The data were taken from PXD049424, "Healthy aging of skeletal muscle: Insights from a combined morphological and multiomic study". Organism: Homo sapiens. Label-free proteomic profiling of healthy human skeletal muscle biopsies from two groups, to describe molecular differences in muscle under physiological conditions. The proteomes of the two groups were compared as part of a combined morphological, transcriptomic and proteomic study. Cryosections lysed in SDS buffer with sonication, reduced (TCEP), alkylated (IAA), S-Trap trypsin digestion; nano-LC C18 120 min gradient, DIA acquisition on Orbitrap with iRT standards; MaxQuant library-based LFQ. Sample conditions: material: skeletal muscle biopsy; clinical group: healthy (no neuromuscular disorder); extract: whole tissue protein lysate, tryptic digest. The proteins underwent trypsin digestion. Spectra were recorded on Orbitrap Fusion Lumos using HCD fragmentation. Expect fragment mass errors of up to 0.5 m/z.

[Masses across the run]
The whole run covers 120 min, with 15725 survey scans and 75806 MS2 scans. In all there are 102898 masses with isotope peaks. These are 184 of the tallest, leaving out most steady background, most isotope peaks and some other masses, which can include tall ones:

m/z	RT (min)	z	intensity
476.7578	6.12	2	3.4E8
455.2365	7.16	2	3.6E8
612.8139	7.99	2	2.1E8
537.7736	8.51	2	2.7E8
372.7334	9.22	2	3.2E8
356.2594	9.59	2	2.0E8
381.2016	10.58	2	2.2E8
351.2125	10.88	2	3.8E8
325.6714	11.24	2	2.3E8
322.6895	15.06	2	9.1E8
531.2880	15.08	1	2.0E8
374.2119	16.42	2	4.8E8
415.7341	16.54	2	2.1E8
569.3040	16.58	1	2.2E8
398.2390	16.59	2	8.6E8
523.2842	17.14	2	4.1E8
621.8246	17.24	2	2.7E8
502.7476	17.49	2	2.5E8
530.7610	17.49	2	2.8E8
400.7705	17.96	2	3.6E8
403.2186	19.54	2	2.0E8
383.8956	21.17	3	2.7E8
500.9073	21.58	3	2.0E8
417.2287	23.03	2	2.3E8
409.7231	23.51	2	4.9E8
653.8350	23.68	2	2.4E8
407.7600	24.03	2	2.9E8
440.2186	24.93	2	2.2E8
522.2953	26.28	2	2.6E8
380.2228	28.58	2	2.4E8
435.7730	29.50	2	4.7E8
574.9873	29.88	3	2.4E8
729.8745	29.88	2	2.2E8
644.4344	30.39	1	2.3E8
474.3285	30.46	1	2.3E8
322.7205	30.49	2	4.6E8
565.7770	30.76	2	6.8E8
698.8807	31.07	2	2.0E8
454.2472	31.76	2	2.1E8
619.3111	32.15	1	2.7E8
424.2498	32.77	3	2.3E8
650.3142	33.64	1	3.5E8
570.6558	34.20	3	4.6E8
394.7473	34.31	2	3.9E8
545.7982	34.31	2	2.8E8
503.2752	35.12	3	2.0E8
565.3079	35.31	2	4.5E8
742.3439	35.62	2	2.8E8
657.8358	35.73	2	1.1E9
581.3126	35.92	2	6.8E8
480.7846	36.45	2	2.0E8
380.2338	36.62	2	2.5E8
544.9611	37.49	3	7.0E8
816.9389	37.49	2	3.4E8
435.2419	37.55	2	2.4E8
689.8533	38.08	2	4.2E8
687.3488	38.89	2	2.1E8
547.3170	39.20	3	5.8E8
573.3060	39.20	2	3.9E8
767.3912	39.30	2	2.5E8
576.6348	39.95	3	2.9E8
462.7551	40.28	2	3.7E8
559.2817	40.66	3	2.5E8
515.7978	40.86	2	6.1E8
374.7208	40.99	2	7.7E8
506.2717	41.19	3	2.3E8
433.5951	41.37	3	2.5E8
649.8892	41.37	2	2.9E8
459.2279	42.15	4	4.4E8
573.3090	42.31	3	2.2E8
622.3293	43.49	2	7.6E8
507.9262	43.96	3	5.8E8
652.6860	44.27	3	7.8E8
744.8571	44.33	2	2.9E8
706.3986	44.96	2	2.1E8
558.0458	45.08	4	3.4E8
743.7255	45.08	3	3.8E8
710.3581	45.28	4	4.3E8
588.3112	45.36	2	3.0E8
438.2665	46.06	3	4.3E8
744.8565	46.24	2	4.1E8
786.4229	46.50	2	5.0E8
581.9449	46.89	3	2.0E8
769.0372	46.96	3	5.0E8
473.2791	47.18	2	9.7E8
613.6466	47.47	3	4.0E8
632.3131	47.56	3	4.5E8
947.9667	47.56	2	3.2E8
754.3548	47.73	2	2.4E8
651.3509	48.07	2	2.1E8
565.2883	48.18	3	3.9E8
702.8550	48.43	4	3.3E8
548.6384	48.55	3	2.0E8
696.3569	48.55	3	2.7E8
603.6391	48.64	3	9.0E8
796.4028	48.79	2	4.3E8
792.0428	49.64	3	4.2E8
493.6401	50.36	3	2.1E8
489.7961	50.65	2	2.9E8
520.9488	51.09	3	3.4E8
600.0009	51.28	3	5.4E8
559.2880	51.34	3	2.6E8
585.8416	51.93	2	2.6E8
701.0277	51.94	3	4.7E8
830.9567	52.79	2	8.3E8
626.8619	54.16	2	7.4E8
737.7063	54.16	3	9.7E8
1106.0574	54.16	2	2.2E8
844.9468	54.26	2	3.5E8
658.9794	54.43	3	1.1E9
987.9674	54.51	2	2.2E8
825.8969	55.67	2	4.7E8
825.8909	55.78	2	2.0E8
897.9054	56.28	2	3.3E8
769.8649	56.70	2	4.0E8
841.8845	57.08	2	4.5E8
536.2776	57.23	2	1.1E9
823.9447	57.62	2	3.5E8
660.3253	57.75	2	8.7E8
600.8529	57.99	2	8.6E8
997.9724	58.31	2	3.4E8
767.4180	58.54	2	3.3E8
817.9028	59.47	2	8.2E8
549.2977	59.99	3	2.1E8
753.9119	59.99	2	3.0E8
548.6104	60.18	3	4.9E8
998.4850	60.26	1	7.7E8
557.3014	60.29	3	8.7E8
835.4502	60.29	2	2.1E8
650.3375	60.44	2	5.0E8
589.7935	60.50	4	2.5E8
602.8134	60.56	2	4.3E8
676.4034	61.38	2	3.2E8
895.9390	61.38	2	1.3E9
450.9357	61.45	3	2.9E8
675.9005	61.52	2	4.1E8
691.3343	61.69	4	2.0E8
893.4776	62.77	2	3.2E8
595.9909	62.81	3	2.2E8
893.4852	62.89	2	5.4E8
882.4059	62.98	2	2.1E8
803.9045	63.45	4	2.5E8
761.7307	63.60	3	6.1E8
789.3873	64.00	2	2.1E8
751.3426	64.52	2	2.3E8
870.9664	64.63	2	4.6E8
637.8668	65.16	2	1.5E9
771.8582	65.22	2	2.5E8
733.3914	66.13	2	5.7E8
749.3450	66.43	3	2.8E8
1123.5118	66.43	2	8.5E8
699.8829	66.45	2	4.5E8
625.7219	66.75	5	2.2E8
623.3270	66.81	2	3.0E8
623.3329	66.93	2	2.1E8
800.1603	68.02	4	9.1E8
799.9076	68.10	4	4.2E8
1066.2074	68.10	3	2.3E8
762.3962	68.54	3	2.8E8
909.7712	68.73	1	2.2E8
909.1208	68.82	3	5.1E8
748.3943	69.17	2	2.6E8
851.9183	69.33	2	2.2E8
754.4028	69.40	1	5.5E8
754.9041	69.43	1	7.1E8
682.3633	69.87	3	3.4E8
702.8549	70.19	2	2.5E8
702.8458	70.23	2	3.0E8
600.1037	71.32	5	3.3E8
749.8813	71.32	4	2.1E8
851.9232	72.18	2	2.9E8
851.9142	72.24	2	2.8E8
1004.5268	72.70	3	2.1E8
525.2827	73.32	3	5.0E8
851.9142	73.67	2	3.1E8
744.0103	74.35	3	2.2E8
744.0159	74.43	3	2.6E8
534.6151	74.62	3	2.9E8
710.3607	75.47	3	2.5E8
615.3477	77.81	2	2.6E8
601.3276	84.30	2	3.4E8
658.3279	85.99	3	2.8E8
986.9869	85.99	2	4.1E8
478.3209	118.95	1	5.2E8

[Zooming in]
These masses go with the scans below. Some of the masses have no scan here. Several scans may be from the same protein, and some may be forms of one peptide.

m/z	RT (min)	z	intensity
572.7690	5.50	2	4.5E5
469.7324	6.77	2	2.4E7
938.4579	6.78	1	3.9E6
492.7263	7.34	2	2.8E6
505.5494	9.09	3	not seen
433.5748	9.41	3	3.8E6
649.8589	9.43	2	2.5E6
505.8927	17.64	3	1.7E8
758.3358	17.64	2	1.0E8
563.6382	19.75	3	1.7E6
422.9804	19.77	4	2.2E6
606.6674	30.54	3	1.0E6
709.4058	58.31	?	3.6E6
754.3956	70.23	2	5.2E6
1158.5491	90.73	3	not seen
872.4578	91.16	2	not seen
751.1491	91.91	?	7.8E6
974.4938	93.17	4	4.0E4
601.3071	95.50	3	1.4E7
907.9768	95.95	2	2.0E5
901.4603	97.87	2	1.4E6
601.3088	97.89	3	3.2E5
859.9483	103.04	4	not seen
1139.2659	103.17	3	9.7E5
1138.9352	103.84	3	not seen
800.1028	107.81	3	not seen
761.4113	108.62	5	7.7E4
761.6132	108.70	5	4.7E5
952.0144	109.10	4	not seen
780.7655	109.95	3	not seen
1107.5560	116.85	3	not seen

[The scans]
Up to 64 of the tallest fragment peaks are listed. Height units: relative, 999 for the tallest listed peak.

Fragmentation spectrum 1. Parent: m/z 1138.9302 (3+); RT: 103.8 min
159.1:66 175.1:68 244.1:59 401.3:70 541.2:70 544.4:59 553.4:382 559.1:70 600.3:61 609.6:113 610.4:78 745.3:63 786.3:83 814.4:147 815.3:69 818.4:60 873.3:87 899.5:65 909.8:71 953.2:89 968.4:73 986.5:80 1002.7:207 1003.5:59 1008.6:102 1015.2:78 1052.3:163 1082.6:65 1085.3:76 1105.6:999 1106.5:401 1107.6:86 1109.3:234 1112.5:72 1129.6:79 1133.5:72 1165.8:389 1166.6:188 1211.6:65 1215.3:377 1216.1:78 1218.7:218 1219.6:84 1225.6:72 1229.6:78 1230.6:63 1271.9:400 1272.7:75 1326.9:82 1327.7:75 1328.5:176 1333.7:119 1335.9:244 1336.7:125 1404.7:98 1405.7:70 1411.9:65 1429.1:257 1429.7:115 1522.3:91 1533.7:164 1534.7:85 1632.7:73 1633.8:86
Potential peptides:
- GLSDGEWQLVLNVWGKVEADIPGHGQEVLIR (secure, 99%)
Protein: Myoglobin (MB, P02144)
Annotation: 159.1 is immonium W | 175.1 is y(1) | 401.3 is y(3) | 541.2 is b(6)-H2O | 553.4 is y(10) 2+ | 559.1 is b(6) | 745.3 is b(7) | 814.4 is y(7) | 815.3 is y(7) isotope | 873.3 is b(8) | 909.8 is y(17) 2+ | 953.2 is y(25) 3+ | 968.4 is b(9)-H2O | 986.5 is b(9) | 1002.7 is y(18) 2+ | 1008.6 is y(9) | 1052.3 is y(19) 2+ | 1085.3 is b(10) | 1105.6 is y(10) | 1106.5 is y(10) isotope | 1109.3 is y(20) 2+ | 1165.8 is y(21) 2+ | 1215.3 is y(22) 2+ | 1218.7 is y(11) | 1219.6 is y(11) isotope | 1271.9 is y(23) 2+ | 1326.9 is y(24)-H2O 2+ | 1333.7 is y(12) | 1335.9 is y(24) 2+ | 1404.7 is y(13) | 1405.7 is y(13) isotope | 1429.1 is y(25) 2+ | 1533.7 is y(14) | 1534.7 is y(14) isotope | 1632.7 is y(15) | 1633.8 is y(15) isotope

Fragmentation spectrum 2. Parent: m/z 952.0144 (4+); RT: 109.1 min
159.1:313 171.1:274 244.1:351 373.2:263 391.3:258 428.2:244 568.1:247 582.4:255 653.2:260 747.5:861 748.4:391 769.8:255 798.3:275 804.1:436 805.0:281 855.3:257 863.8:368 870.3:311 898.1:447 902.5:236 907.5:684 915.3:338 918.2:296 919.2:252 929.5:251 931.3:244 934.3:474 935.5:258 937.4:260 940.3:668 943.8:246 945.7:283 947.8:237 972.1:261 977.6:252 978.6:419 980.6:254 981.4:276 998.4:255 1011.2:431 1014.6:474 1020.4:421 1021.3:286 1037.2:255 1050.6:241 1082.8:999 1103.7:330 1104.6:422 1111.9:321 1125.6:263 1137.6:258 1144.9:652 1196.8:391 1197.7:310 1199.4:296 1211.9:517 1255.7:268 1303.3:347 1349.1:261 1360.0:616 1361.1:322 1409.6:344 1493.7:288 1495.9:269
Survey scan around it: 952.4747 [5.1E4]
Potential peptides:
- GLSDGEWQLVLNVWGKVEADIPGHGQEVLIRLFK at M+2 (probable, 85%)
- something unlisted (outside chance, 15%)
Protein: Myoglobin (MB, P02144)
Annotation: 159.1 is immonium W | 171.1 is b(2) | 373.2 is b(4) | 747.5 is y(13) 2+ | 798.3 is y(21) 3+ | 804.1 is y(14) 2+ | 855.3 is b(8)-H2O | 929.5 is b(26) 3+ | 940.3 is y(25) 3+ | 977.6 is y(26) 3+ | 1011.2 is y(18) 2+ | 1020.4 is y(27) 3+ | 1103.7 is y(20) 2+ | 1125.6 is y(29) 3+ | 1196.8 is y(21) 2+ | 1211.9 is y(32) 3+ | 1303.3 is y(23) 2+ | 1360.0 is y(24) 2+ | 1409.6 is y(25) 2+ | 1493.7 is y(13)

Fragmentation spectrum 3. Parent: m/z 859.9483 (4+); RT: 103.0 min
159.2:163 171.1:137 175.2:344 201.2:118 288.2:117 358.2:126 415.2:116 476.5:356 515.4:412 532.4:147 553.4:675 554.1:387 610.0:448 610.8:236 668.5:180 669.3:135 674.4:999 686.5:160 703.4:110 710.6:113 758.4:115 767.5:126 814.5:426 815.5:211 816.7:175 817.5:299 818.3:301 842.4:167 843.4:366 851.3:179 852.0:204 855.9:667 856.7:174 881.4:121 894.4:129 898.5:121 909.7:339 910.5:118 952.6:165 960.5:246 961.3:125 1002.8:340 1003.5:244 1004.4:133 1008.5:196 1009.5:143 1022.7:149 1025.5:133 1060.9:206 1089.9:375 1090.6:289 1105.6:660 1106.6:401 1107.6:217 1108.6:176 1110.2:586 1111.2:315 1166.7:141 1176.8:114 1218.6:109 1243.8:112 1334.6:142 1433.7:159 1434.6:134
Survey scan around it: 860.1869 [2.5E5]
Potential peptides: none found

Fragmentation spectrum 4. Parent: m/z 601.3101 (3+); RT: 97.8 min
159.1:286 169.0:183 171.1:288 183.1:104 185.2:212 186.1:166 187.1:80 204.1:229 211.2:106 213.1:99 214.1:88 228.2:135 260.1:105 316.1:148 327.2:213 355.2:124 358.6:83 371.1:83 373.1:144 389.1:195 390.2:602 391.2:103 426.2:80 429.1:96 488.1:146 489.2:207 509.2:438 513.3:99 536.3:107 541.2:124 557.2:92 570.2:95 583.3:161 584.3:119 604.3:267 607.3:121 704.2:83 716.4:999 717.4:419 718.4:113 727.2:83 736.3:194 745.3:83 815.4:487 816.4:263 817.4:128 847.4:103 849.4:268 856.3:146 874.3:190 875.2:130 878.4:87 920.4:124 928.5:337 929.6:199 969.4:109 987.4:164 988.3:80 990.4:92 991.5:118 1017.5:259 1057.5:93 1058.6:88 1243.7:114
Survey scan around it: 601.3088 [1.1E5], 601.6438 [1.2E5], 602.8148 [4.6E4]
Potential peptides:
- GLSDGEWQ[+0.9840]LVLNVWGK (probable, 90%)
- GLSDGEWQLVLN[+0.9840]VWGK (outside chance, 5%)
These differ only in where the modification sits.
Protein: Myoglobin (MB, P02144)
Annotation, taking the likeliest candidate: 159.1 is immonium W | 171.1 is b(2) | 204.1 is y(2) | 355.2 is b(4)-H2O | 358.6 is y(6) 2+ | 373.1 is b(4) | 390.2 is y(3) | 391.2 is y(3) isotope | 489.2 is y(4) | 541.2 is b(6)-H2O | 716.4 is y(6) | 717.4 is y(6) isotope | 727.2 is b(7)-H2O | 745.3 is b(7) | 815.4 is y(7) | 856.3 is b(8)-H2O | 874.3 is b(8) | 875.2 is b(8) isotope | 928.5 is y(8) | 929.6 is y(8) isotope | 969.4 is b(9)-H2O | 987.4 is b(9) | 988.3 is b(9) isotope | 1057.5 is y(9) | 1243.7 is y(10)

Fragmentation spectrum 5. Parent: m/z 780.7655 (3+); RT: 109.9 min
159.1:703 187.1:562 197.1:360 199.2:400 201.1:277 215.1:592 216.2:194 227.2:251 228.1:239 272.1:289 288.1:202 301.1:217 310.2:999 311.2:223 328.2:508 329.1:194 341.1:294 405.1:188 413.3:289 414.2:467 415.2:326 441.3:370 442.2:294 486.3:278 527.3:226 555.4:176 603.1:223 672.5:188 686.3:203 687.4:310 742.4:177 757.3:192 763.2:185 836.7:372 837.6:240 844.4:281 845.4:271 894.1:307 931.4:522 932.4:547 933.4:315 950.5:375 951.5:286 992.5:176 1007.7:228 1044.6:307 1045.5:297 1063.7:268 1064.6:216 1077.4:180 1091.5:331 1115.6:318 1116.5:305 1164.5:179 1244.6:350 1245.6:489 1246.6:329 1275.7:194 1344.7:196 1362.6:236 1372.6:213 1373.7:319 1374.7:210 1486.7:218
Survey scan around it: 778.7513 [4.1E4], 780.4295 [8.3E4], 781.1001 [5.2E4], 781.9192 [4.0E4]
Potential peptides:
- ITLIINWLQ[+0.9840]EALSSASLAHMK (uncertain, 55%)
- ITLIINWLQEALSSASLAHMK at M+1 (outside chance, 20%)
- ITLIIN[+0.9840]WLQEALSSASLAHMK (outside chance, 5%)
- something unlisted (outside chance, 20%)
Protein: Apolipoprotein B-100 (APOB, P04114), if the peptide is right
Annotation, taking the likeliest candidate: 159.1 is immonium W | 187.1 is a(2) | 197.1 is b(2)-H2O | 215.1 is b(2) | 310.2 is b(3)-H2O | 328.2 is b(3) | 413.3 is a(4) | 415.2 is y(3) | 441.3 is b(4) | 486.3 is y(4) | 686.3 is y(6) | 687.4 is y(13) 2+ | 757.3 is y(7) | 836.7 is y(15) 2+ | 844.4 is y(8) | 894.1 is y(16) 2+ | 931.4 is y(9) | 950.5 is y(17) 2+ | 1044.6 is y(10) | 1063.7 is y(19) 2+ | 1115.6 is y(11) | 1244.6 is y(12) | 1373.7 is y(13) | 1374.7 is y(13) isotope | 1486.7 is y(14)

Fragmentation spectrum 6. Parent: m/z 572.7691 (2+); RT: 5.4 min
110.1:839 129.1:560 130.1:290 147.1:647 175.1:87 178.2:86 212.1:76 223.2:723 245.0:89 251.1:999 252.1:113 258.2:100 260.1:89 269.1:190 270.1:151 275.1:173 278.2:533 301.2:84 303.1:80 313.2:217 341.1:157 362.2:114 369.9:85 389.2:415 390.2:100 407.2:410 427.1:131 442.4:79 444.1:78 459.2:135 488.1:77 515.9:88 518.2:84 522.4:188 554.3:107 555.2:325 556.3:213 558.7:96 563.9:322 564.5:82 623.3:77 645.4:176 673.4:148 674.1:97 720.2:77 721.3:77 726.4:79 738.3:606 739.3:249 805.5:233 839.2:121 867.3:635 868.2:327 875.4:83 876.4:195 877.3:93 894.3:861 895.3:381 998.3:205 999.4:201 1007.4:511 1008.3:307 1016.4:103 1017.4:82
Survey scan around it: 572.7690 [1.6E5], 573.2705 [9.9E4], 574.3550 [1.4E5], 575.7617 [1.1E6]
Potential peptides:
- HLK[+27.9949]SEDEMK (favoured, 75%)
- HLKS[+27.9949]EDEMK (outside chance, 15%)
These differ only in where the modification sits.
Protein: Myoglobin (MB, P02144)
Annotation, taking the likeliest candidate: 129.1 is y(1)-H2O | 147.1 is y(1) | 223.2 is a(2) | 251.1 is b(2) | 260.1 is y(2)-H2O | 278.2 is y(2) | 389.2 is b(3)-H2O | 407.2 is y(3) or b(3) | 563.9 is precursor-H2O 2+ | 623.3 is b(5) | 738.3 is y(6) | 739.3 is y(6) isotope | 867.3 is b(7) | 868.2 is b(7) isotope | 876.4 is y(7)-H2O | 894.3 is y(7) | 895.3 is y(7) isotope | 998.3 is b(8) | 1007.4 is y(8) | 1008.3 is y(8) isotope

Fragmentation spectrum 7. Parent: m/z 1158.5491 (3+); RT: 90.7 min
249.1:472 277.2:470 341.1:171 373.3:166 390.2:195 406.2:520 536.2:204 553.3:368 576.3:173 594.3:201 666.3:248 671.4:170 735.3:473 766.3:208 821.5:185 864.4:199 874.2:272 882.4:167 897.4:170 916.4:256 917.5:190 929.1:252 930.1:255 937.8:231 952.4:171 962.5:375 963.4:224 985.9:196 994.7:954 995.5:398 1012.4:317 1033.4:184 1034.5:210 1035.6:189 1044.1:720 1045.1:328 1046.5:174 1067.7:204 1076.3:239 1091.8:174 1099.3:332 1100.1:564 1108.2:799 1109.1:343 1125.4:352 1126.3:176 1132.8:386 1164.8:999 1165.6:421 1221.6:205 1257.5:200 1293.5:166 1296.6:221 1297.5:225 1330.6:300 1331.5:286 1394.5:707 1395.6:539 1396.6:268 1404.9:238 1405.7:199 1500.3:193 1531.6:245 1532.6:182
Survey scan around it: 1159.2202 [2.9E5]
Potential peptides:
- YLEFISEC[+47.9847]IIQVLQSKHPGDFGADAQGAM[+15.9949]NK (probable, 85%)
- something unlisted (outside chance, 15%)
Protein: Myoglobin (MB, P02144)
Annotation: 249.1 is a(2) | 277.2 is b(2) | 390.2 is y(3)-H2O | 406.2 is b(3) | 536.2 is y(5) | 553.3 is b(4) | 666.3 is b(5) | 735.3 is y(7) | 766.3 is y(15) 2+ | 821.5 is y(16)-H2O 2+ | 864.4 is b(7)-H2O or b(14) 2+ | 874.2 is y(17) 2+ | 882.4 is b(7) | 929.1 is y(18)-H2O 2+ | 937.8 is y(18) 2+ or b(25) 3+ | 994.7 is y(19) 2+ | 1033.4 is b(8) | 1044.1 is y(20) 2+ | 1108.2 is y(21) 2+ | 1125.4 is y(11) | 1126.3 is y(11) isotope | 1164.8 is y(22) 2+ | 1221.6 is y(23) 2+ | 1296.6 is y(24) 2+ | 1297.5 is y(13) | 1394.5 is y(14) | 1395.6 is y(14) isotope | 1404.9 is y(26) 2+ | 1531.6 is y(15) | 1532.6 is y(15) isotope

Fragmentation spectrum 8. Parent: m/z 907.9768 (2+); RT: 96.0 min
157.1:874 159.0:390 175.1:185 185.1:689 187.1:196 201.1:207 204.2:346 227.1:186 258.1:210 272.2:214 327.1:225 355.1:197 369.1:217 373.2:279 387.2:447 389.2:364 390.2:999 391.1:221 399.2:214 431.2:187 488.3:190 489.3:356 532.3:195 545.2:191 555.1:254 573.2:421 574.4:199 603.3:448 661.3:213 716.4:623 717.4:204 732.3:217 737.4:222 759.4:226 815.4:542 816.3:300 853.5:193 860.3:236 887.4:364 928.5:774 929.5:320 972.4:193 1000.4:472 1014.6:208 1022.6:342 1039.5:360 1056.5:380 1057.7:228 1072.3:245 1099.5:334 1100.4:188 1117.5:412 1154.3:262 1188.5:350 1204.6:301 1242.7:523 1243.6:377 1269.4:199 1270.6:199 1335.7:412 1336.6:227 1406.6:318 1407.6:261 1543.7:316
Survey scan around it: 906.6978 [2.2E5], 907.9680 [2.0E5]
Potential peptides: unidentified

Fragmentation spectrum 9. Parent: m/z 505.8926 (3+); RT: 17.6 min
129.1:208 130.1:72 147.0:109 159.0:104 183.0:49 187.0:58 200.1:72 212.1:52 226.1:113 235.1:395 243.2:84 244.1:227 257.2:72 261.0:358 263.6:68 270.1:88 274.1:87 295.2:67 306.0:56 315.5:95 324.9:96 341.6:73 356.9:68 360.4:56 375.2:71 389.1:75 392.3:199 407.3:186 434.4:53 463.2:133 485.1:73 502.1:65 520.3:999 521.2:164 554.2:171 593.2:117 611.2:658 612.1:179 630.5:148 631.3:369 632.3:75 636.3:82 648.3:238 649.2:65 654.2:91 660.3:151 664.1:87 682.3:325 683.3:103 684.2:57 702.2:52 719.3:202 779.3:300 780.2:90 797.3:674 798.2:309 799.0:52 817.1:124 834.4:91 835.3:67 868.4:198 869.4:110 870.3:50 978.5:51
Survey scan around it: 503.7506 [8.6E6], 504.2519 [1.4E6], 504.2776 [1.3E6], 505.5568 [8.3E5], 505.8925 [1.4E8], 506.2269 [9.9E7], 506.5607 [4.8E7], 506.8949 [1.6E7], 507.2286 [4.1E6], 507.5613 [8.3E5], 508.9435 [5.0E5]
Potential peptides:
- HPGDFGADAQGAMNK (secure, 99%)
Protein: Myoglobin (MB, P02144)
Annotation: 129.1 is y(1)-H2O | 147.0 is y(1) | 235.1 is b(2) | 243.2 is y(2)-H2O | 244.1 is y(2)-NH3 | 261.0 is y(2) | 274.1 is b(3)-H2O | 306.0 is b(6) 2+ | 341.6 is b(7) 2+ | 360.4 is y(7) 2+ | 375.2 is y(3)-NH3 | 389.1 is b(4)-H2O | 392.3 is y(3) | 407.3 is b(4) | 463.2 is y(4) | 502.1 is y(5)-H2O | 520.3 is y(5) | 521.2 is y(5) isotope | 554.2 is b(5) | 593.2 is b(6)-H2O | 611.2 is b(6) | 612.1 is b(6) isotope | 631.3 is y(6)-NH3 | 648.3 is y(6) | 649.2 is y(6) isotope | 682.3 is b(7) | 683.3 is b(7) isotope | 719.3 is y(7) | 779.3 is b(8)-H2O | 780.2 is b(8)-H2O isotope | 797.3 is b(8) | 798.2 is b(8) isotope | 834.4 is y(8) | 868.4 is b(9) | 869.4 is b(9) isotope

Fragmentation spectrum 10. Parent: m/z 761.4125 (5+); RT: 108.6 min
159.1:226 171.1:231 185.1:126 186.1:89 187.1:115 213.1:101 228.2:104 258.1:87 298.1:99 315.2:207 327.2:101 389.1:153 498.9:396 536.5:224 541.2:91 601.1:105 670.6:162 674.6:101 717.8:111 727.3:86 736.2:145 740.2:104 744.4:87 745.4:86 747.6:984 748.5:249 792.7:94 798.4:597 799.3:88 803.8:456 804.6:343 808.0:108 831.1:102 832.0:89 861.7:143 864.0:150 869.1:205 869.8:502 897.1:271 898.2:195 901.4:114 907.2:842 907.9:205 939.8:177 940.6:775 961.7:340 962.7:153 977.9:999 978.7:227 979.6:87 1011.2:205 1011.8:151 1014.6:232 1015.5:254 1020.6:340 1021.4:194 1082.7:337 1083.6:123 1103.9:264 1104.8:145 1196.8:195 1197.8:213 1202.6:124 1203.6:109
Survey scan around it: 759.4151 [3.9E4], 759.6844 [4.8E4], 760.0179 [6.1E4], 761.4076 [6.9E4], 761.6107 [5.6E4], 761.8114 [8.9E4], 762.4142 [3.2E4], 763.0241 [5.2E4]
Relative to scan 1, this peptide measures about 388.26 Da heavier. Moved by the same mass, divided by the ion's charge: that scan's y(7) to 1202.6 (y(10) here), y(10) 2+ to 747.6 (y(13) 2+ here), y(17) 2+ to 1103.9 (y(20) 2+ here), y(18) 2+ to 1196.8 (y(21) 2+ here), y(25) 3+ to 1082.7 (y(28) 3+ here).
Potential peptides:
- GLSDGEWQLVLNVWGKVEADIPGHGQEVLIRLFK (secure, 99%)
Protein: Myoglobin (MB, P02144)
Annotation: 159.1 is immonium W | 171.1 is b(2) | 258.1 is b(3) | 541.2 is b(6)-H2O | 670.6 is y(11) 2+ | 674.6 is y(18) 3+ | 727.3 is b(7)-H2O | 736.2 is y(20) 3+ | 747.6 is y(13) 2+ | 798.4 is y(21) 3+ | 861.7 is y(15) 2+ | 897.1 is y(16) 2+ | 907.2 is y(24) 3+ | 961.7 is y(17) 2+ | 977.9 is y(26) 3+ | 1011.2 is y(18) 2+ | 1020.6 is y(27) 3+ | 1082.7 is y(28) 3+ | 1103.9 is y(20) 2+ | 1196.8 is y(21) 2+ | 1202.6 is y(10) | 1203.6 is y(10) isotope

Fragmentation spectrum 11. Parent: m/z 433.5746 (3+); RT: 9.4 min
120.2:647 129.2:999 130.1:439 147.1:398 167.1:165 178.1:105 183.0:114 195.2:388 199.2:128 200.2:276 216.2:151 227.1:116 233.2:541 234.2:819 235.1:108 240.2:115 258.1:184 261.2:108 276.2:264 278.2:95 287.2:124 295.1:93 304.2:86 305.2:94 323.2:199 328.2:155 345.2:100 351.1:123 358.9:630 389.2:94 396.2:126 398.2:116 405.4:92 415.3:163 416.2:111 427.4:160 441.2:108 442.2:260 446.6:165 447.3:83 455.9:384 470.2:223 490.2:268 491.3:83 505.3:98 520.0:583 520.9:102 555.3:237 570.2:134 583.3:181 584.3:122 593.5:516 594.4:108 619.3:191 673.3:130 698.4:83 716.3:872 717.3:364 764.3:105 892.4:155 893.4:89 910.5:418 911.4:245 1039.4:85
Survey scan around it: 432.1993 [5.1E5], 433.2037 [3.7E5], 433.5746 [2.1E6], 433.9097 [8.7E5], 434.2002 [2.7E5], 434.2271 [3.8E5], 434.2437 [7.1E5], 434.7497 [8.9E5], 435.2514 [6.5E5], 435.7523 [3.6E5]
Potential peptides:
- LFKGHPETLEK (secure, 99%)
Protein: Myoglobin (MB, P02144)
Annotation: 120.2 is immonium F | 129.2 is y(1)-H2O | 147.1 is y(1) | 233.2 is a(2) | 258.1 is y(2)-H2O | 261.2 is b(2) | 276.2 is y(2) | 304.2 is y(8) 3+ or b(8) 3+ | 358.9 is y(6) 2+ | 389.2 is y(3) or b(3) | 396.2 is b(7)-H2O 2+ or y(10) 3+ | 405.4 is b(7) 2+ | 427.4 is y(7) 2+ | 455.9 is y(8) 2+ or b(8) 2+ | 490.2 is y(4) | 491.3 is y(4) isotope | 520.0 is y(9) 2+ | 583.3 is b(5) | 593.5 is y(10) 2+ | 619.3 is y(5) | 698.4 is y(6)-H2O | 716.3 is y(6) | 717.3 is y(6) isotope | 892.4 is b(8)-H2O or y(8)-H2O | 910.5 is y(8) or b(8)

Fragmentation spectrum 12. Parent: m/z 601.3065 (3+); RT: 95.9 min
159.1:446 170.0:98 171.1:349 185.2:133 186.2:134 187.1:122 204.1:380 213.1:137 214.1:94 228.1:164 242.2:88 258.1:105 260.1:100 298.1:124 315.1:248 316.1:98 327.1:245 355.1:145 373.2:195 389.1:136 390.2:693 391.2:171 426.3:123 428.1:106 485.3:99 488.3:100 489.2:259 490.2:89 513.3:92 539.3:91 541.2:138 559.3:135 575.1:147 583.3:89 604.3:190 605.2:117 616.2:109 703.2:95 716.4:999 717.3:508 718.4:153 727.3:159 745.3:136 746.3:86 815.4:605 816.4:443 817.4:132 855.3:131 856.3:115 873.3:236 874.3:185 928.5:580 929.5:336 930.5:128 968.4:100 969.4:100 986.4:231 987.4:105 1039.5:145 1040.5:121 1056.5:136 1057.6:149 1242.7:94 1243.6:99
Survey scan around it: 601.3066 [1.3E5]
The same precursor as scan 4, but 2 min earlier. A modification may sit on another residue here, which would move the fragments between the two sites. Shared peaks include that scan's b(2), b(4), b(7), y(2), y(3), y(4), y(9) and y(10).
Potential peptides:
- GLSDGEWQLVLN[+0.9840]VWGK (probable, 95%)
Protein: Myoglobin (MB, P02144)
Annotation: 159.1 is immonium W | 171.1 is b(2) | 204.1 is y(2) | 258.1 is b(3) | 355.1 is b(4)-H2O | 373.2 is b(4) | 390.2 is y(3) | 391.2 is y(3) isotope | 428.1 is b(8)-H2O 2+ | 489.2 is y(4) | 490.2 is y(4) isotope | 541.2 is b(6)-H2O | 559.3 is b(6) | 604.3 is y(5) | 717.3 is y(6) | 718.4 is y(6) isotope | 727.3 is b(7)-H2O | 745.3 is b(7) | 746.3 is b(7) isotope | 855.3 is b(8)-H2O | 873.3 is b(8) | 968.4 is b(9)-H2O | 986.4 is b(9) | 987.4 is b(9) isotope | 1057.6 is y(9) | 1243.6 is y(10)

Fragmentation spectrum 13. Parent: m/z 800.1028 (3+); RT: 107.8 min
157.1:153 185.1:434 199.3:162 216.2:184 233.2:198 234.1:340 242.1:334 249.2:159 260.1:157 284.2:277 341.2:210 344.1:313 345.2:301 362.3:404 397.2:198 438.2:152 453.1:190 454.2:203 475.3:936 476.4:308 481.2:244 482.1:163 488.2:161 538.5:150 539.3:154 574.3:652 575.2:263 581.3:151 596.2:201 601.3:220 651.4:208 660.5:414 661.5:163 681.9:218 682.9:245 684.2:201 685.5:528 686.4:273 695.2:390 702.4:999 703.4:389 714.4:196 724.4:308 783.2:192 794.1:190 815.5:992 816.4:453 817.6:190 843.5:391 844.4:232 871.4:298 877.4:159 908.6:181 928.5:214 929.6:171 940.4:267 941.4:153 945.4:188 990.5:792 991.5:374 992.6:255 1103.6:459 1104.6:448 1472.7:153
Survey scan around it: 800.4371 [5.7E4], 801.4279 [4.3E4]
Potential peptides:
- IPVKYLEFISEC[+47.9847]IIQVLQSK (probable, 90%)
Protein: Myoglobin (MB, P02144)
Annotation: 216.2 is y(2)-H2O | 234.1 is y(2) | 344.1 is y(3)-H2O | 362.3 is y(3) | 438.2 is b(4) | 475.3 is y(4) | 476.4 is y(4) isotope | 574.3 is y(5) | 575.2 is y(5) isotope | 601.3 is b(5) | 651.4 is b(11)-H2O 2+ | 660.5 is b(11) 2+ | 702.4 is y(6) | 703.4 is y(6) isotope | 714.4 is b(6) | 794.1 is precursor-H2O 3+ | 815.5 is y(7) | 816.4 is y(7) isotope | 843.5 is b(7) | 844.4 is b(7) isotope | 928.5 is y(8) | 990.5 is b(8) | 991.5 is b(8) isotope | 1103.6 is b(9)

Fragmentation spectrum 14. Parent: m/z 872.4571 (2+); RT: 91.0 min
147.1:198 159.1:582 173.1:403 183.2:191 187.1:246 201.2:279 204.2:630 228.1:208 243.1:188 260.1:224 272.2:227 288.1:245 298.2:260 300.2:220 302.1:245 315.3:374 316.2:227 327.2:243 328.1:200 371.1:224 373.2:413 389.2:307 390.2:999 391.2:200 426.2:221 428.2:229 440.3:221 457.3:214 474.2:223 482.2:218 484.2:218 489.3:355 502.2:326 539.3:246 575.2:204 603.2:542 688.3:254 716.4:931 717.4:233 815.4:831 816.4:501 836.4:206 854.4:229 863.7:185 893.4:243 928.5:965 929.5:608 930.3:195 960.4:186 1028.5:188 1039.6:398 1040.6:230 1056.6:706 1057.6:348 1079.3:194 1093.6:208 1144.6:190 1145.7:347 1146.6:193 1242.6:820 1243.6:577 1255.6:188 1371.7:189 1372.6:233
Against scan 12, this peptide measures about 58.00 Da lighter. Shared peaks include scan 12's y(2), y(3) and y(4).
Potential peptides:
- LSDGEWQLVLNVWGK (secure, 99%)
Protein: Myoglobin (MB, P02144)
Annotation: 147.1 is y(1) | 159.1 is immonium W | 173.1 is a(2) | 183.2 is b(2)-H2O | 187.1 is y(2)-NH3 | 201.2 is b(2) | 204.2 is y(2) | 288.1 is a(3) | 298.2 is b(3)-H2O | 316.2 is b(3) | 373.2 is b(4) | 390.2 is y(3) | 391.2 is y(3) isotope | 474.2 is a(5) | 484.2 is b(5)-H2O | 489.3 is y(4) | 502.2 is b(5) | 603.2 is y(5) | 688.3 is b(6) | 716.4 is y(6) | 717.4 is y(6) isotope | 815.4 is y(7) | 863.7 is precursor-H2O 2+ | 928.5 is y(8) | 1028.5 is b(9) | 1056.6 is y(9) | 1057.6 is y(9) isotope | 1242.6 is y(10) | 1243.6 is y(10) isotope | 1255.6 is b(11) | 1371.7 is y(11)

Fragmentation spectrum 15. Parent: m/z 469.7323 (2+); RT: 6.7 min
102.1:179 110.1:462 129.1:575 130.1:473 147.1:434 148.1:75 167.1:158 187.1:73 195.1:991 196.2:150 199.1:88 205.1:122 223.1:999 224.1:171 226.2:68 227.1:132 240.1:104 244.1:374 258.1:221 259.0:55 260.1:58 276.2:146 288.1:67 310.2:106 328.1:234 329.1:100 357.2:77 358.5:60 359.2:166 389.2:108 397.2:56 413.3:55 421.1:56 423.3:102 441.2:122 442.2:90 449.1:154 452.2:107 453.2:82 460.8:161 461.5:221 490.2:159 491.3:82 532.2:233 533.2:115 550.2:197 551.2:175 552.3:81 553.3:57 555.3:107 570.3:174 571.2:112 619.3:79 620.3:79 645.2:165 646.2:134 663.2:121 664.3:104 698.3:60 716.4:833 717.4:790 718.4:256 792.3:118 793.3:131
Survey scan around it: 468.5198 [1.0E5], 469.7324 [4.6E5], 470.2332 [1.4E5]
Compared with scan 11, the neutral mass is about 360.25 Da lighter. Recurring here: that scan's y(1), y(2), y(4), y(5) and y(6). Moved by the same mass: that scan's b(5) to 223.1 (b(2) here).
Potential peptides:
- [+27.9949]-GHPETLEK (probable, 85%)
- something unlisted (outside chance, 15%)
Protein: Myoglobin (MB, P02144)
Annotation: 110.1 is immonium H | 129.1 is y(1)-H2O | 147.1 is y(1) | 195.1 is a(2) | 205.1 is b(2)-H2O | 223.1 is b(2) | 258.1 is y(2)-H2O | 276.2 is y(2) | 310.2 is y(5) 2+ | 389.2 is y(3) | 449.1 is b(4) | 460.8 is precursor-H2O 2+ | 490.2 is y(4) | 532.2 is b(5)-H2O | 550.2 is b(5) | 619.3 is y(5) | 645.2 is b(6)-H2O | 663.2 is b(6) | 698.3 is y(6)-H2O | 716.4 is y(6) | 792.3 is b(7)

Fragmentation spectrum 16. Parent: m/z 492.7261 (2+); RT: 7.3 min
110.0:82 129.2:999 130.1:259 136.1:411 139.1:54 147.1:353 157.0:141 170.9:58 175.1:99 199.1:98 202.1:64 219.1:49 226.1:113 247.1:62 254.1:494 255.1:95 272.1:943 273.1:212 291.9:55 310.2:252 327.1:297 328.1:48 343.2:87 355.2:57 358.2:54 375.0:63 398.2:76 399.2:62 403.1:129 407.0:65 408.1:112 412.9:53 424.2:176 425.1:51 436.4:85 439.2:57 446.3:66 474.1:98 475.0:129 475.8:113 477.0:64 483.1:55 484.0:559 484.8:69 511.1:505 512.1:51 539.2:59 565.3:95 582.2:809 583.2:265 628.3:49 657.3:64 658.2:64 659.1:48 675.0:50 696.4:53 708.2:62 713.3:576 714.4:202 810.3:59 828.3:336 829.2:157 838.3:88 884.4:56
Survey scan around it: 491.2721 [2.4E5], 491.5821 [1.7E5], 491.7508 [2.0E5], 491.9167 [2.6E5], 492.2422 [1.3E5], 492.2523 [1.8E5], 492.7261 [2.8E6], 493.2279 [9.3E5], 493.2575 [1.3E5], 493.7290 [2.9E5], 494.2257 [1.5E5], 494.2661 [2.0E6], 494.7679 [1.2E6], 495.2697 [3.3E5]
Potential peptides:
- [+27.9949]-KDMASNYK (probable, 90%)
Protein: Myoglobin (MB, P02144)
Annotation: 129.2 is a(1) or y(1)-H2O | 136.1 is immonium Y | 147.1 is y(1) | 157.0 is b(1) | 254.1 is b(2)-H2O | 272.1 is b(2) | 310.2 is y(2) | 375.0 is a(3) | 403.1 is b(3) | 424.2 is y(3) | 425.1 is y(3) isotope | 474.1 is b(4) | 484.0 is precursor-H2O 2+ | 511.1 is y(4) | 512.1 is y(4) isotope | 565.3 is y(5)-NH3 | 582.2 is y(5) | 583.2 is y(5) isotope | 657.3 is b(6)-H2O | 658.2 is b(6)-NH3 | 713.3 is y(6) | 714.4 is y(6) isotope | 828.3 is y(7) | 829.2 is y(7) isotope | 838.3 is b(7)

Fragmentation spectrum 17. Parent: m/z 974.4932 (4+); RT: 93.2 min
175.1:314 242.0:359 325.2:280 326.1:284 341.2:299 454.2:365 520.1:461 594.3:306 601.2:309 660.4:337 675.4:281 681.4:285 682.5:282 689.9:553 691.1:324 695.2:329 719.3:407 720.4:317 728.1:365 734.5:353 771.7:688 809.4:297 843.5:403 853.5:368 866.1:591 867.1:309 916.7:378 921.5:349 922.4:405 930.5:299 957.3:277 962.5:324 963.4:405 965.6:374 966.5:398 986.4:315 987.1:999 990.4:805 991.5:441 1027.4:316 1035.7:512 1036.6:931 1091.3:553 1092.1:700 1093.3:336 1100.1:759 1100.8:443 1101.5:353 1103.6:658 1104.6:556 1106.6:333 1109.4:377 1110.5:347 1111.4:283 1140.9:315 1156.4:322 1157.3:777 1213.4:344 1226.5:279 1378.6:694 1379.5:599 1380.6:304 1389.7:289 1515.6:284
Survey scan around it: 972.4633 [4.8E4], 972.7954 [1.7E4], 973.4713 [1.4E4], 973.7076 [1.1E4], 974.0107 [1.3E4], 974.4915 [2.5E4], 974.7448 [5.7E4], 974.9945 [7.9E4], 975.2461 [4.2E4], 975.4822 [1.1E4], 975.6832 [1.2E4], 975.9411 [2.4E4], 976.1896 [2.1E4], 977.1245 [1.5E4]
Compared with scan 13, this peptide measures about 1496.66 Da heavier. The peaks in common include scan 13's b(5), b(7), b(8), b(9) and b(11) 2+.
Potential peptides:
- IPVKYLEFISEC[+47.9847]IIQVLQSKHPGDFGADAQGAMNK (probable, 85%)
- something unlisted (outside chance, 15%)
Protein: Myoglobin (MB, P02144)
Annotation: 520.1 is y(5) | 601.2 is b(5) | 660.4 is b(11) 2+ | 689.9 is y(14) 2+ | 719.3 is y(7) | 771.7 is y(22) 3+ | 809.4 is y(23) 3+ | 843.5 is b(7) | 866.1 is y(17) 2+ | 962.5 is y(10) or b(16) 2+ | 986.4 is y(19) 2+ | 990.4 is b(8) | 991.5 is b(8) isotope | 1100.1 is y(21) 2+ | 1103.6 is b(9) | 1104.6 is b(9) isotope | 1109.4 is y(11) | 1156.4 is y(22) 2+ | 1213.4 is y(23) 2+ | 1378.6 is y(14) | 1379.5 is y(14) isotope | 1515.6 is y(15)

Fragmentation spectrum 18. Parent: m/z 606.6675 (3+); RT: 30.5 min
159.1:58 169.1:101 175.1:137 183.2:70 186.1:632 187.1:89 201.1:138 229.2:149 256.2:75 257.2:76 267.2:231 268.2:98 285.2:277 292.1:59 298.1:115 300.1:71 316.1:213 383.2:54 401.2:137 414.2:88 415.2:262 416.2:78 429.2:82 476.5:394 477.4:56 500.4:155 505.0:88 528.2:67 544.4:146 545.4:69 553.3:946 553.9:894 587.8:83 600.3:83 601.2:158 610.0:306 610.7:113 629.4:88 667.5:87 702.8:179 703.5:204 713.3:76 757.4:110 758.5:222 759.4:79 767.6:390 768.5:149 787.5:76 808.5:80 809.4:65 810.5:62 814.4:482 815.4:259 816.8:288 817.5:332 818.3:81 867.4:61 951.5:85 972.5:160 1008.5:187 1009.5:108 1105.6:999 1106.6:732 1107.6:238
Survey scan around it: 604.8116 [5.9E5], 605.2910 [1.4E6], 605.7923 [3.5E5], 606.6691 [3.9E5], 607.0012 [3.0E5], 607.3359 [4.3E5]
Compared with scan 1, the neutral mass is about 1596.79 Da lighter. Shared peaks include that scan's y(1), y(3), y(7), y(9), y(10) and y(10) 2+.
Potential peptides:
- GKVEADIPGHGQEVLIR (secure, 99%)
Protein: Myoglobin (MB, P02144)
Annotation: 169.1 is b(2)-NH3 | 175.1 is y(1) | 186.1 is b(2) | 201.1 is y(3) 2+ | 257.2 is a(3) | 267.2 is b(3)-H2O | 285.2 is b(3) | 401.2 is y(3) | 414.2 is b(4) | 476.5 is y(8) 2+ | 500.4 is y(4) | 505.0 is y(9) 2+ | 544.4 is y(10)-H2O 2+ | 553.3 is y(10) 2+ | 587.8 is y(16) 3+ | 600.3 is b(6) | 610.0 is y(11) 2+ | 629.4 is y(5) | 667.5 is y(12) 2+ | 702.8 is y(13) 2+ | 713.3 is b(7) | 757.4 is y(6) | 758.5 is y(14)-H2O 2+ | 767.6 is y(14) 2+ | 814.4 is y(7) | 815.4 is y(7) isotope | 816.8 is y(15) 2+ | 867.4 is b(9) | 951.5 is y(8) | 1008.5 is y(9) | 1009.5 is y(9) isotope | 1105.6 is y(10) | 1106.6 is y(10) isotope

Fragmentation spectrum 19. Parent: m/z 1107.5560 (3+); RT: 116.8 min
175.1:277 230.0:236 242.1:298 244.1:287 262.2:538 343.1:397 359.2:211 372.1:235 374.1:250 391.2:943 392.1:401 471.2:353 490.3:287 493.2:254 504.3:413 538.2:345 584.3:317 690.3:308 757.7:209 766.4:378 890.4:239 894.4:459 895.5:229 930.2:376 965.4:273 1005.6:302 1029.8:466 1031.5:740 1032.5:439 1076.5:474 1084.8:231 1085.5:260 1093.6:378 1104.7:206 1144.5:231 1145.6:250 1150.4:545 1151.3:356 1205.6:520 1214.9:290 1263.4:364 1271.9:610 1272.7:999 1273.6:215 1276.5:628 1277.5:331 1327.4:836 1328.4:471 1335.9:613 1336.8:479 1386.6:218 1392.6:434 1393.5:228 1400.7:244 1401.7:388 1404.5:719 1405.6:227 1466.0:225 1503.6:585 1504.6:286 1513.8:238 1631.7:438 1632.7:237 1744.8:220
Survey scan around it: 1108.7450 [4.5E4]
Potential peptides:
- FNEFIQNELQEASQELQQIHQYIMALR (secure, 99%)
Protein: Apolipoprotein B-100 (APOB, P04114)
Annotation: 175.1 is y(1) | 244.1 is b(2)-H2O | 262.2 is b(2) | 359.2 is y(3) | 374.1 is b(3)-NH3 | 391.2 is b(3) | 490.3 is y(4) | 538.2 is b(4) | 757.7 is y(12) 2+ | 766.4 is y(6) | 894.4 is y(7) | 895.5 is y(7) isotope | 965.4 is y(16) 2+ | 1029.8 is y(17) 2+ | 1031.5 is y(8) | 1032.5 is y(8) isotope | 1084.8 is y(18)-H2O 2+ | 1093.6 is y(18) 2+ | 1144.5 is y(9) | 1145.6 is b(19) 2+ | 1150.4 is y(19) 2+ | 1214.9 is y(20) 2+ | 1271.9 is y(21) 2+ | 1272.7 is y(10) | 1273.6 is y(10) isotope | 1335.9 is y(22) 2+ | 1392.6 is b(11) | 1393.5 is b(11) isotope | 1400.7 is y(11) | 1466.0 is y(24) 2+ | 1513.8 is y(12)

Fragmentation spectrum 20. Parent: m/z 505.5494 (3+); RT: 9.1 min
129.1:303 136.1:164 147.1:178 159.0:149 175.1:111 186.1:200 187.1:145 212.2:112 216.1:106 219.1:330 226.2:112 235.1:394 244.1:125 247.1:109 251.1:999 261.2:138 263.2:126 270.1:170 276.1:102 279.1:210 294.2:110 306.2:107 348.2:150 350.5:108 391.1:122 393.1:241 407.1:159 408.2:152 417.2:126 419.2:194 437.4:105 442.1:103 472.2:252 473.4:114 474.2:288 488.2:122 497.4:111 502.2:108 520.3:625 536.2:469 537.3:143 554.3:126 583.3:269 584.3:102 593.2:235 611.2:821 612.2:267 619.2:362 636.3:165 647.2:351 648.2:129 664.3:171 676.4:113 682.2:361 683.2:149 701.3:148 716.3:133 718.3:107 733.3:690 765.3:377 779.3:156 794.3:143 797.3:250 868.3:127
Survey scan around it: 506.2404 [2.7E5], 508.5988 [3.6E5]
Compared with scan 9, this peptide measures about 1.03 Da lighter. Shared peaks include scan 9's b(4), b(6), b(6) 2+, b(7), b(8), b(9), y(1) and y(2).
Potential peptides:
- HPGDFGADAQ[-17.0265]GAM[+15.9949]NK (uncertain, 55%)
- HPGDFGADAQGAM[+15.9949]N[-17.0265]K (outside chance, 20%)
- something unlisted (outside chance, 25%)
These differ only in where the modification sits.
Protein: Myoglobin (MB, P02144), if the peptide is right
Annotation, taking the likeliest candidate: 129.1 is y(1)-H2O | 147.1 is y(1) | 235.1 is b(2) | 244.1 is y(2)-NH3 | 261.2 is y(2) | 306.2 is b(6) 2+ | 407.1 is b(4) | 408.2 is y(3) | 417.2 is y(8) 2+ | 536.2 is y(5) | 537.3 is y(5) isotope | 554.3 is b(5) or b(12) 2+ | 583.3 is a(6) | 593.2 is b(6)-H2O | 611.2 is b(6) | 647.2 is y(6) | 648.2 is y(6) isotope | 664.3 is b(7)-H2O | 682.2 is b(7) | 683.2 is b(7) isotope | 718.3 is y(7) | 779.3 is b(8)-H2O | 797.3 is b(8) | 868.3 is b(9)

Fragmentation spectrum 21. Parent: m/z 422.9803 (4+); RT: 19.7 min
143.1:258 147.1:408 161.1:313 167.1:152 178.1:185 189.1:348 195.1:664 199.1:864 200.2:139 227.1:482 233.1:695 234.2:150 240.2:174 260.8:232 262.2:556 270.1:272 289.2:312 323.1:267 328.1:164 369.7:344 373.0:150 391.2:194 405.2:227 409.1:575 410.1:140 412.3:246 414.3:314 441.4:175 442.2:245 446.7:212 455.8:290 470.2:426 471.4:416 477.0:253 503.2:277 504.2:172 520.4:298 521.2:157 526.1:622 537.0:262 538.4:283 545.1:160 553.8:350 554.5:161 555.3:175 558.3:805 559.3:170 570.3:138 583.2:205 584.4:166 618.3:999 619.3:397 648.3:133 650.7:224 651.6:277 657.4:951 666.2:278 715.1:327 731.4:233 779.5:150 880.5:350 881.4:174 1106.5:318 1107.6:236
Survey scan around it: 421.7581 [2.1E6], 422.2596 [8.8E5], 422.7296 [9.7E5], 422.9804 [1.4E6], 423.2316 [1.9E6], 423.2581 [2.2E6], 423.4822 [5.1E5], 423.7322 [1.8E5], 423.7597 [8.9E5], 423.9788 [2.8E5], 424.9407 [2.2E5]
Relative to scan 11, the neutral mass is about 390.19 Da heavier. Shared peaks include scan 11's b(5), b(7) 2+ and y(1). Shifted by that mass, divided by the ion's charge: that scan's y(2) to 666.2 (y(5) here), y(4) to 880.5 (y(7) here), y(6) to 1106.5 (y(9) here), y(6) 2+ to 553.8 (y(9) 2+ here), y(9) 2+ to 715.1 (y(12) 2+ here).
Potential peptides:
- LFKGHPETLEKFDK (secure, 99%)
Protein: Myoglobin (MB, P02144)
Annotation: 147.1 is y(1) | 195.1 is b(3) 2+ | 233.1 is a(2) | 262.2 is y(2) | 369.7 is y(9) 3+ | 391.2 is y(3)-H2O | 405.2 is b(7) 2+ | 409.1 is y(3) | 410.1 is y(3) isotope | 455.8 is b(8) 2+ | 526.1 is y(13) 3+ | 553.8 is y(9) 2+ | 583.2 is b(5) | 666.2 is y(5) | 715.1 is y(12) 2+ | 779.5 is y(6) or y(13)-H2O 2+ | 880.5 is y(7) | 881.4 is y(7) isotope | 1106.5 is y(9) | 1107.6 is y(9) isotope

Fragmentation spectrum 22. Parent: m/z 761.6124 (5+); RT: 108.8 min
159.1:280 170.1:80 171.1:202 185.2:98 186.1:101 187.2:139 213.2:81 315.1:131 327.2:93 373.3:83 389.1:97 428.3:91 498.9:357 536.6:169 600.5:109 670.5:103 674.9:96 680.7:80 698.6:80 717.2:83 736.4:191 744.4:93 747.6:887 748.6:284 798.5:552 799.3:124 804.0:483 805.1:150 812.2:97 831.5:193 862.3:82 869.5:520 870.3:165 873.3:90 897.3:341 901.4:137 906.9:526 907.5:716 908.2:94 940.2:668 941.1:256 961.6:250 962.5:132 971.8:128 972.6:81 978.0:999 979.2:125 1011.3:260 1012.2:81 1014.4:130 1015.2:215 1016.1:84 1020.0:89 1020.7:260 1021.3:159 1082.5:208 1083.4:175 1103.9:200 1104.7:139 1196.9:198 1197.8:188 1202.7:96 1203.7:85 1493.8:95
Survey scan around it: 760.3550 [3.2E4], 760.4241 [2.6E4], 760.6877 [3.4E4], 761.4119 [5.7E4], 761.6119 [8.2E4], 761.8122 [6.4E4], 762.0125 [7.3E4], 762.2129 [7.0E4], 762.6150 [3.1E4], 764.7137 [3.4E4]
Potential peptides:
- GLSDGEWQLVLNVWGKVEADIPGHGQEVLIRLFK at M+1 (probable, 95%)
Protein: Myoglobin (MB, P02144)
Annotation: 159.1 is immonium W | 171.1 is b(2) | 373.3 is b(4) | 670.5 is y(11) 2+ | 717.2 is y(19) 3+ or a(7) | 736.4 is y(20) 3+ | 747.6 is y(13) 2+ | 798.5 is y(21) 3+ | 804.0 is y(14) 2+ | 831.5 is y(22) 3+ | 869.5 is y(23) 3+ | 873.3 is b(8) | 897.3 is y(16) 2+ | 906.9 is y(24) 3+ | 940.2 is y(25) 3+ | 961.6 is y(17) 2+ | 978.0 is y(26) 3+ | 1011.3 is y(18) 2+ | 1082.5 is y(28) 3+ | 1103.9 is y(20) 2+ | 1196.9 is y(21) 2+ | 1202.7 is y(10) | 1203.7 is y(10) isotope | 1493.8 is y(13)

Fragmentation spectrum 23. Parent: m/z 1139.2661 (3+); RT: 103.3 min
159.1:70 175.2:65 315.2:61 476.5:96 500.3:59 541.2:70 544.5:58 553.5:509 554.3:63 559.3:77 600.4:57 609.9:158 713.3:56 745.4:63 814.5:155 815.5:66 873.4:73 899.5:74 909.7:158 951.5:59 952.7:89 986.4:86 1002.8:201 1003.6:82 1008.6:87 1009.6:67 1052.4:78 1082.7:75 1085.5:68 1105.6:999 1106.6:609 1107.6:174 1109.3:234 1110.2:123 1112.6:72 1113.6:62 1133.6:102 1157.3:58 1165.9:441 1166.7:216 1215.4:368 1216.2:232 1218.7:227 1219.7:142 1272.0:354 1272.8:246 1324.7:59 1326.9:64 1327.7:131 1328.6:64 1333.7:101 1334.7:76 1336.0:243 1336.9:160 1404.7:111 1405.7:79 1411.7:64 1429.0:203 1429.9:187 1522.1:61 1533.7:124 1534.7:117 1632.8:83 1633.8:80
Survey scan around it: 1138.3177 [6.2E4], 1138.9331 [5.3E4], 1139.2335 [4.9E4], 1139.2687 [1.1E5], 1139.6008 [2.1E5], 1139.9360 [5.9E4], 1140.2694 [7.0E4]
Potential peptides:
- GLSDGEWQLVLNVWGKVEADIPGHGQEVLIR at M+1 (probable, 90%)
Protein: Myoglobin (MB, P02144)
Annotation: 159.1 is immonium W | 175.2 is y(1) | 315.2 is y(5) 2+ | 476.5 is y(8) 2+ | 500.3 is y(4) | 541.2 is b(6)-H2O | 553.5 is y(10) 2+ | 559.3 is b(6) | 609.9 is y(11) 2+ | 745.4 is b(7) | 814.5 is y(7) | 815.5 is y(7) isotope | 873.4 is b(8) | 909.7 is y(17) 2+ | 951.5 is y(8) | 986.4 is b(9) | 1002.8 is y(18) 2+ | 1008.6 is y(9) | 1009.6 is y(9) isotope | 1052.4 is y(19) 2+ | 1085.5 is b(10) | 1105.6 is y(10) | 1106.6 is y(10) isotope | 1109.3 is y(20) 2+ | 1165.9 is y(21) 2+ | 1215.4 is y(22) 2+ | 1218.7 is y(11) | 1219.7 is y(11) isotope | 1272.0 is y(23) 2+ | 1326.9 is y(24)-H2O 2+ | 1333.7 is y(12) | 1334.7 is y(12) isotope | 1336.0 is y(24) 2+ | 1404.7 is y(13) | 1405.7 is y(13) isotope | 1411.7 is b(13) | 1429.0 is y(25) 2+ | 1522.1 is y(27) 2+ | 1533.7 is y(14) | 1534.7 is y(14) isotope | 1632.8 is y(15) | 1633.8 is y(15) isotope

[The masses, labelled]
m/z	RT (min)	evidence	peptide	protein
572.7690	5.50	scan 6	HLK[+27.9949]SEDEMK (site uncertain)	MB
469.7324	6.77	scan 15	[+27.9949]-GHPETLEK	MB
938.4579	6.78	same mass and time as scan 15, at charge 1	[+27.9949]-GHPETLEK	MB
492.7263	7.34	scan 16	[+27.9949]-KDMASNYK	MB
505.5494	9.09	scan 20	HPGDFGADAQ[-17.0265]GAM[+15.9949]NK (uncertain)	MB, if the peptide is right
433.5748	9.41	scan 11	LFKGHPETLEK	MB
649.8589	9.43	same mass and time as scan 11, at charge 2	LFKGHPETLEK	MB
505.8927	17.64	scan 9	HPGDFGADAQGAMNK	MB
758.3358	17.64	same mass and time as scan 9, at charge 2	HPGDFGADAQGAMNK	MB
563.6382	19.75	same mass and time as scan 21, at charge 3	LFKGHPETLEKFDK	MB
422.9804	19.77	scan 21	LFKGHPETLEKFDK	MB
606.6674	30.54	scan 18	GKVEADIPGHGQEVLIR	MB
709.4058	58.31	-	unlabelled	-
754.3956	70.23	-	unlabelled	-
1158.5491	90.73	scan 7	YLEFISEC[+47.9847]IIQVLQSKHPGDFGADAQGAM[+15.9949]NK	MB
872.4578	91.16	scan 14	LSDGEWQLVLNVWGK	MB
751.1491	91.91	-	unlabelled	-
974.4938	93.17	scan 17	IPVKYLEFISEC[+47.9847]IIQVLQSKHPGDFGADAQGAMNK	MB
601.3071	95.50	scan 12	GLSDGEWQLVLN[+0.9840]VWGK	MB
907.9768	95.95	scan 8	unlabelled	-
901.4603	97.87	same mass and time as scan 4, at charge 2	GLSDGEWQ[+0.9840]LVLNVWGK (site uncertain)	MB
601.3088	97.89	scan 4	GLSDGEWQ[+0.9840]LVLNVWGK (site uncertain)	MB
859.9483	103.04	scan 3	unlabelled	-
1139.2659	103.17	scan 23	GLSDGEWQLVLNVWGKVEADIPGHGQEVLIR at M+1	MB
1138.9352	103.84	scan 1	GLSDGEWQLVLNVWGKVEADIPGHGQEVLIR	MB
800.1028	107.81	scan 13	IPVKYLEFISEC[+47.9847]IIQVLQSK	MB
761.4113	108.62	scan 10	GLSDGEWQLVLNVWGKVEADIPGHGQEVLIRLFK	MB
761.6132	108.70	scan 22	GLSDGEWQLVLNVWGKVEADIPGHGQEVLIRLFK at M+1	MB
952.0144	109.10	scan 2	GLSDGEWQLVLNVWGKVEADIPGHGQEVLIRLFK at M+2	MB
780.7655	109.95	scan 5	ITLIINWLQ[+0.9840]EALSSASLAHMK (uncertain)	APOB, if the peptide is right
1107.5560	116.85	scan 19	FNEFIQNELQEASQELQQIHQYIMALR	APOB

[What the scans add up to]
- Scans 1, 2, 4, 6, 7, 9, 10, 11, 12, 13, 14, 15, 16, 17, 18, 21, 22 and 23: 14 peptides of Myoglobin (MB, P02144). These scans cover residues 2-46, 49-57, 100-134 and 141-148 of its 154 residues. Scan 20 may belong here too.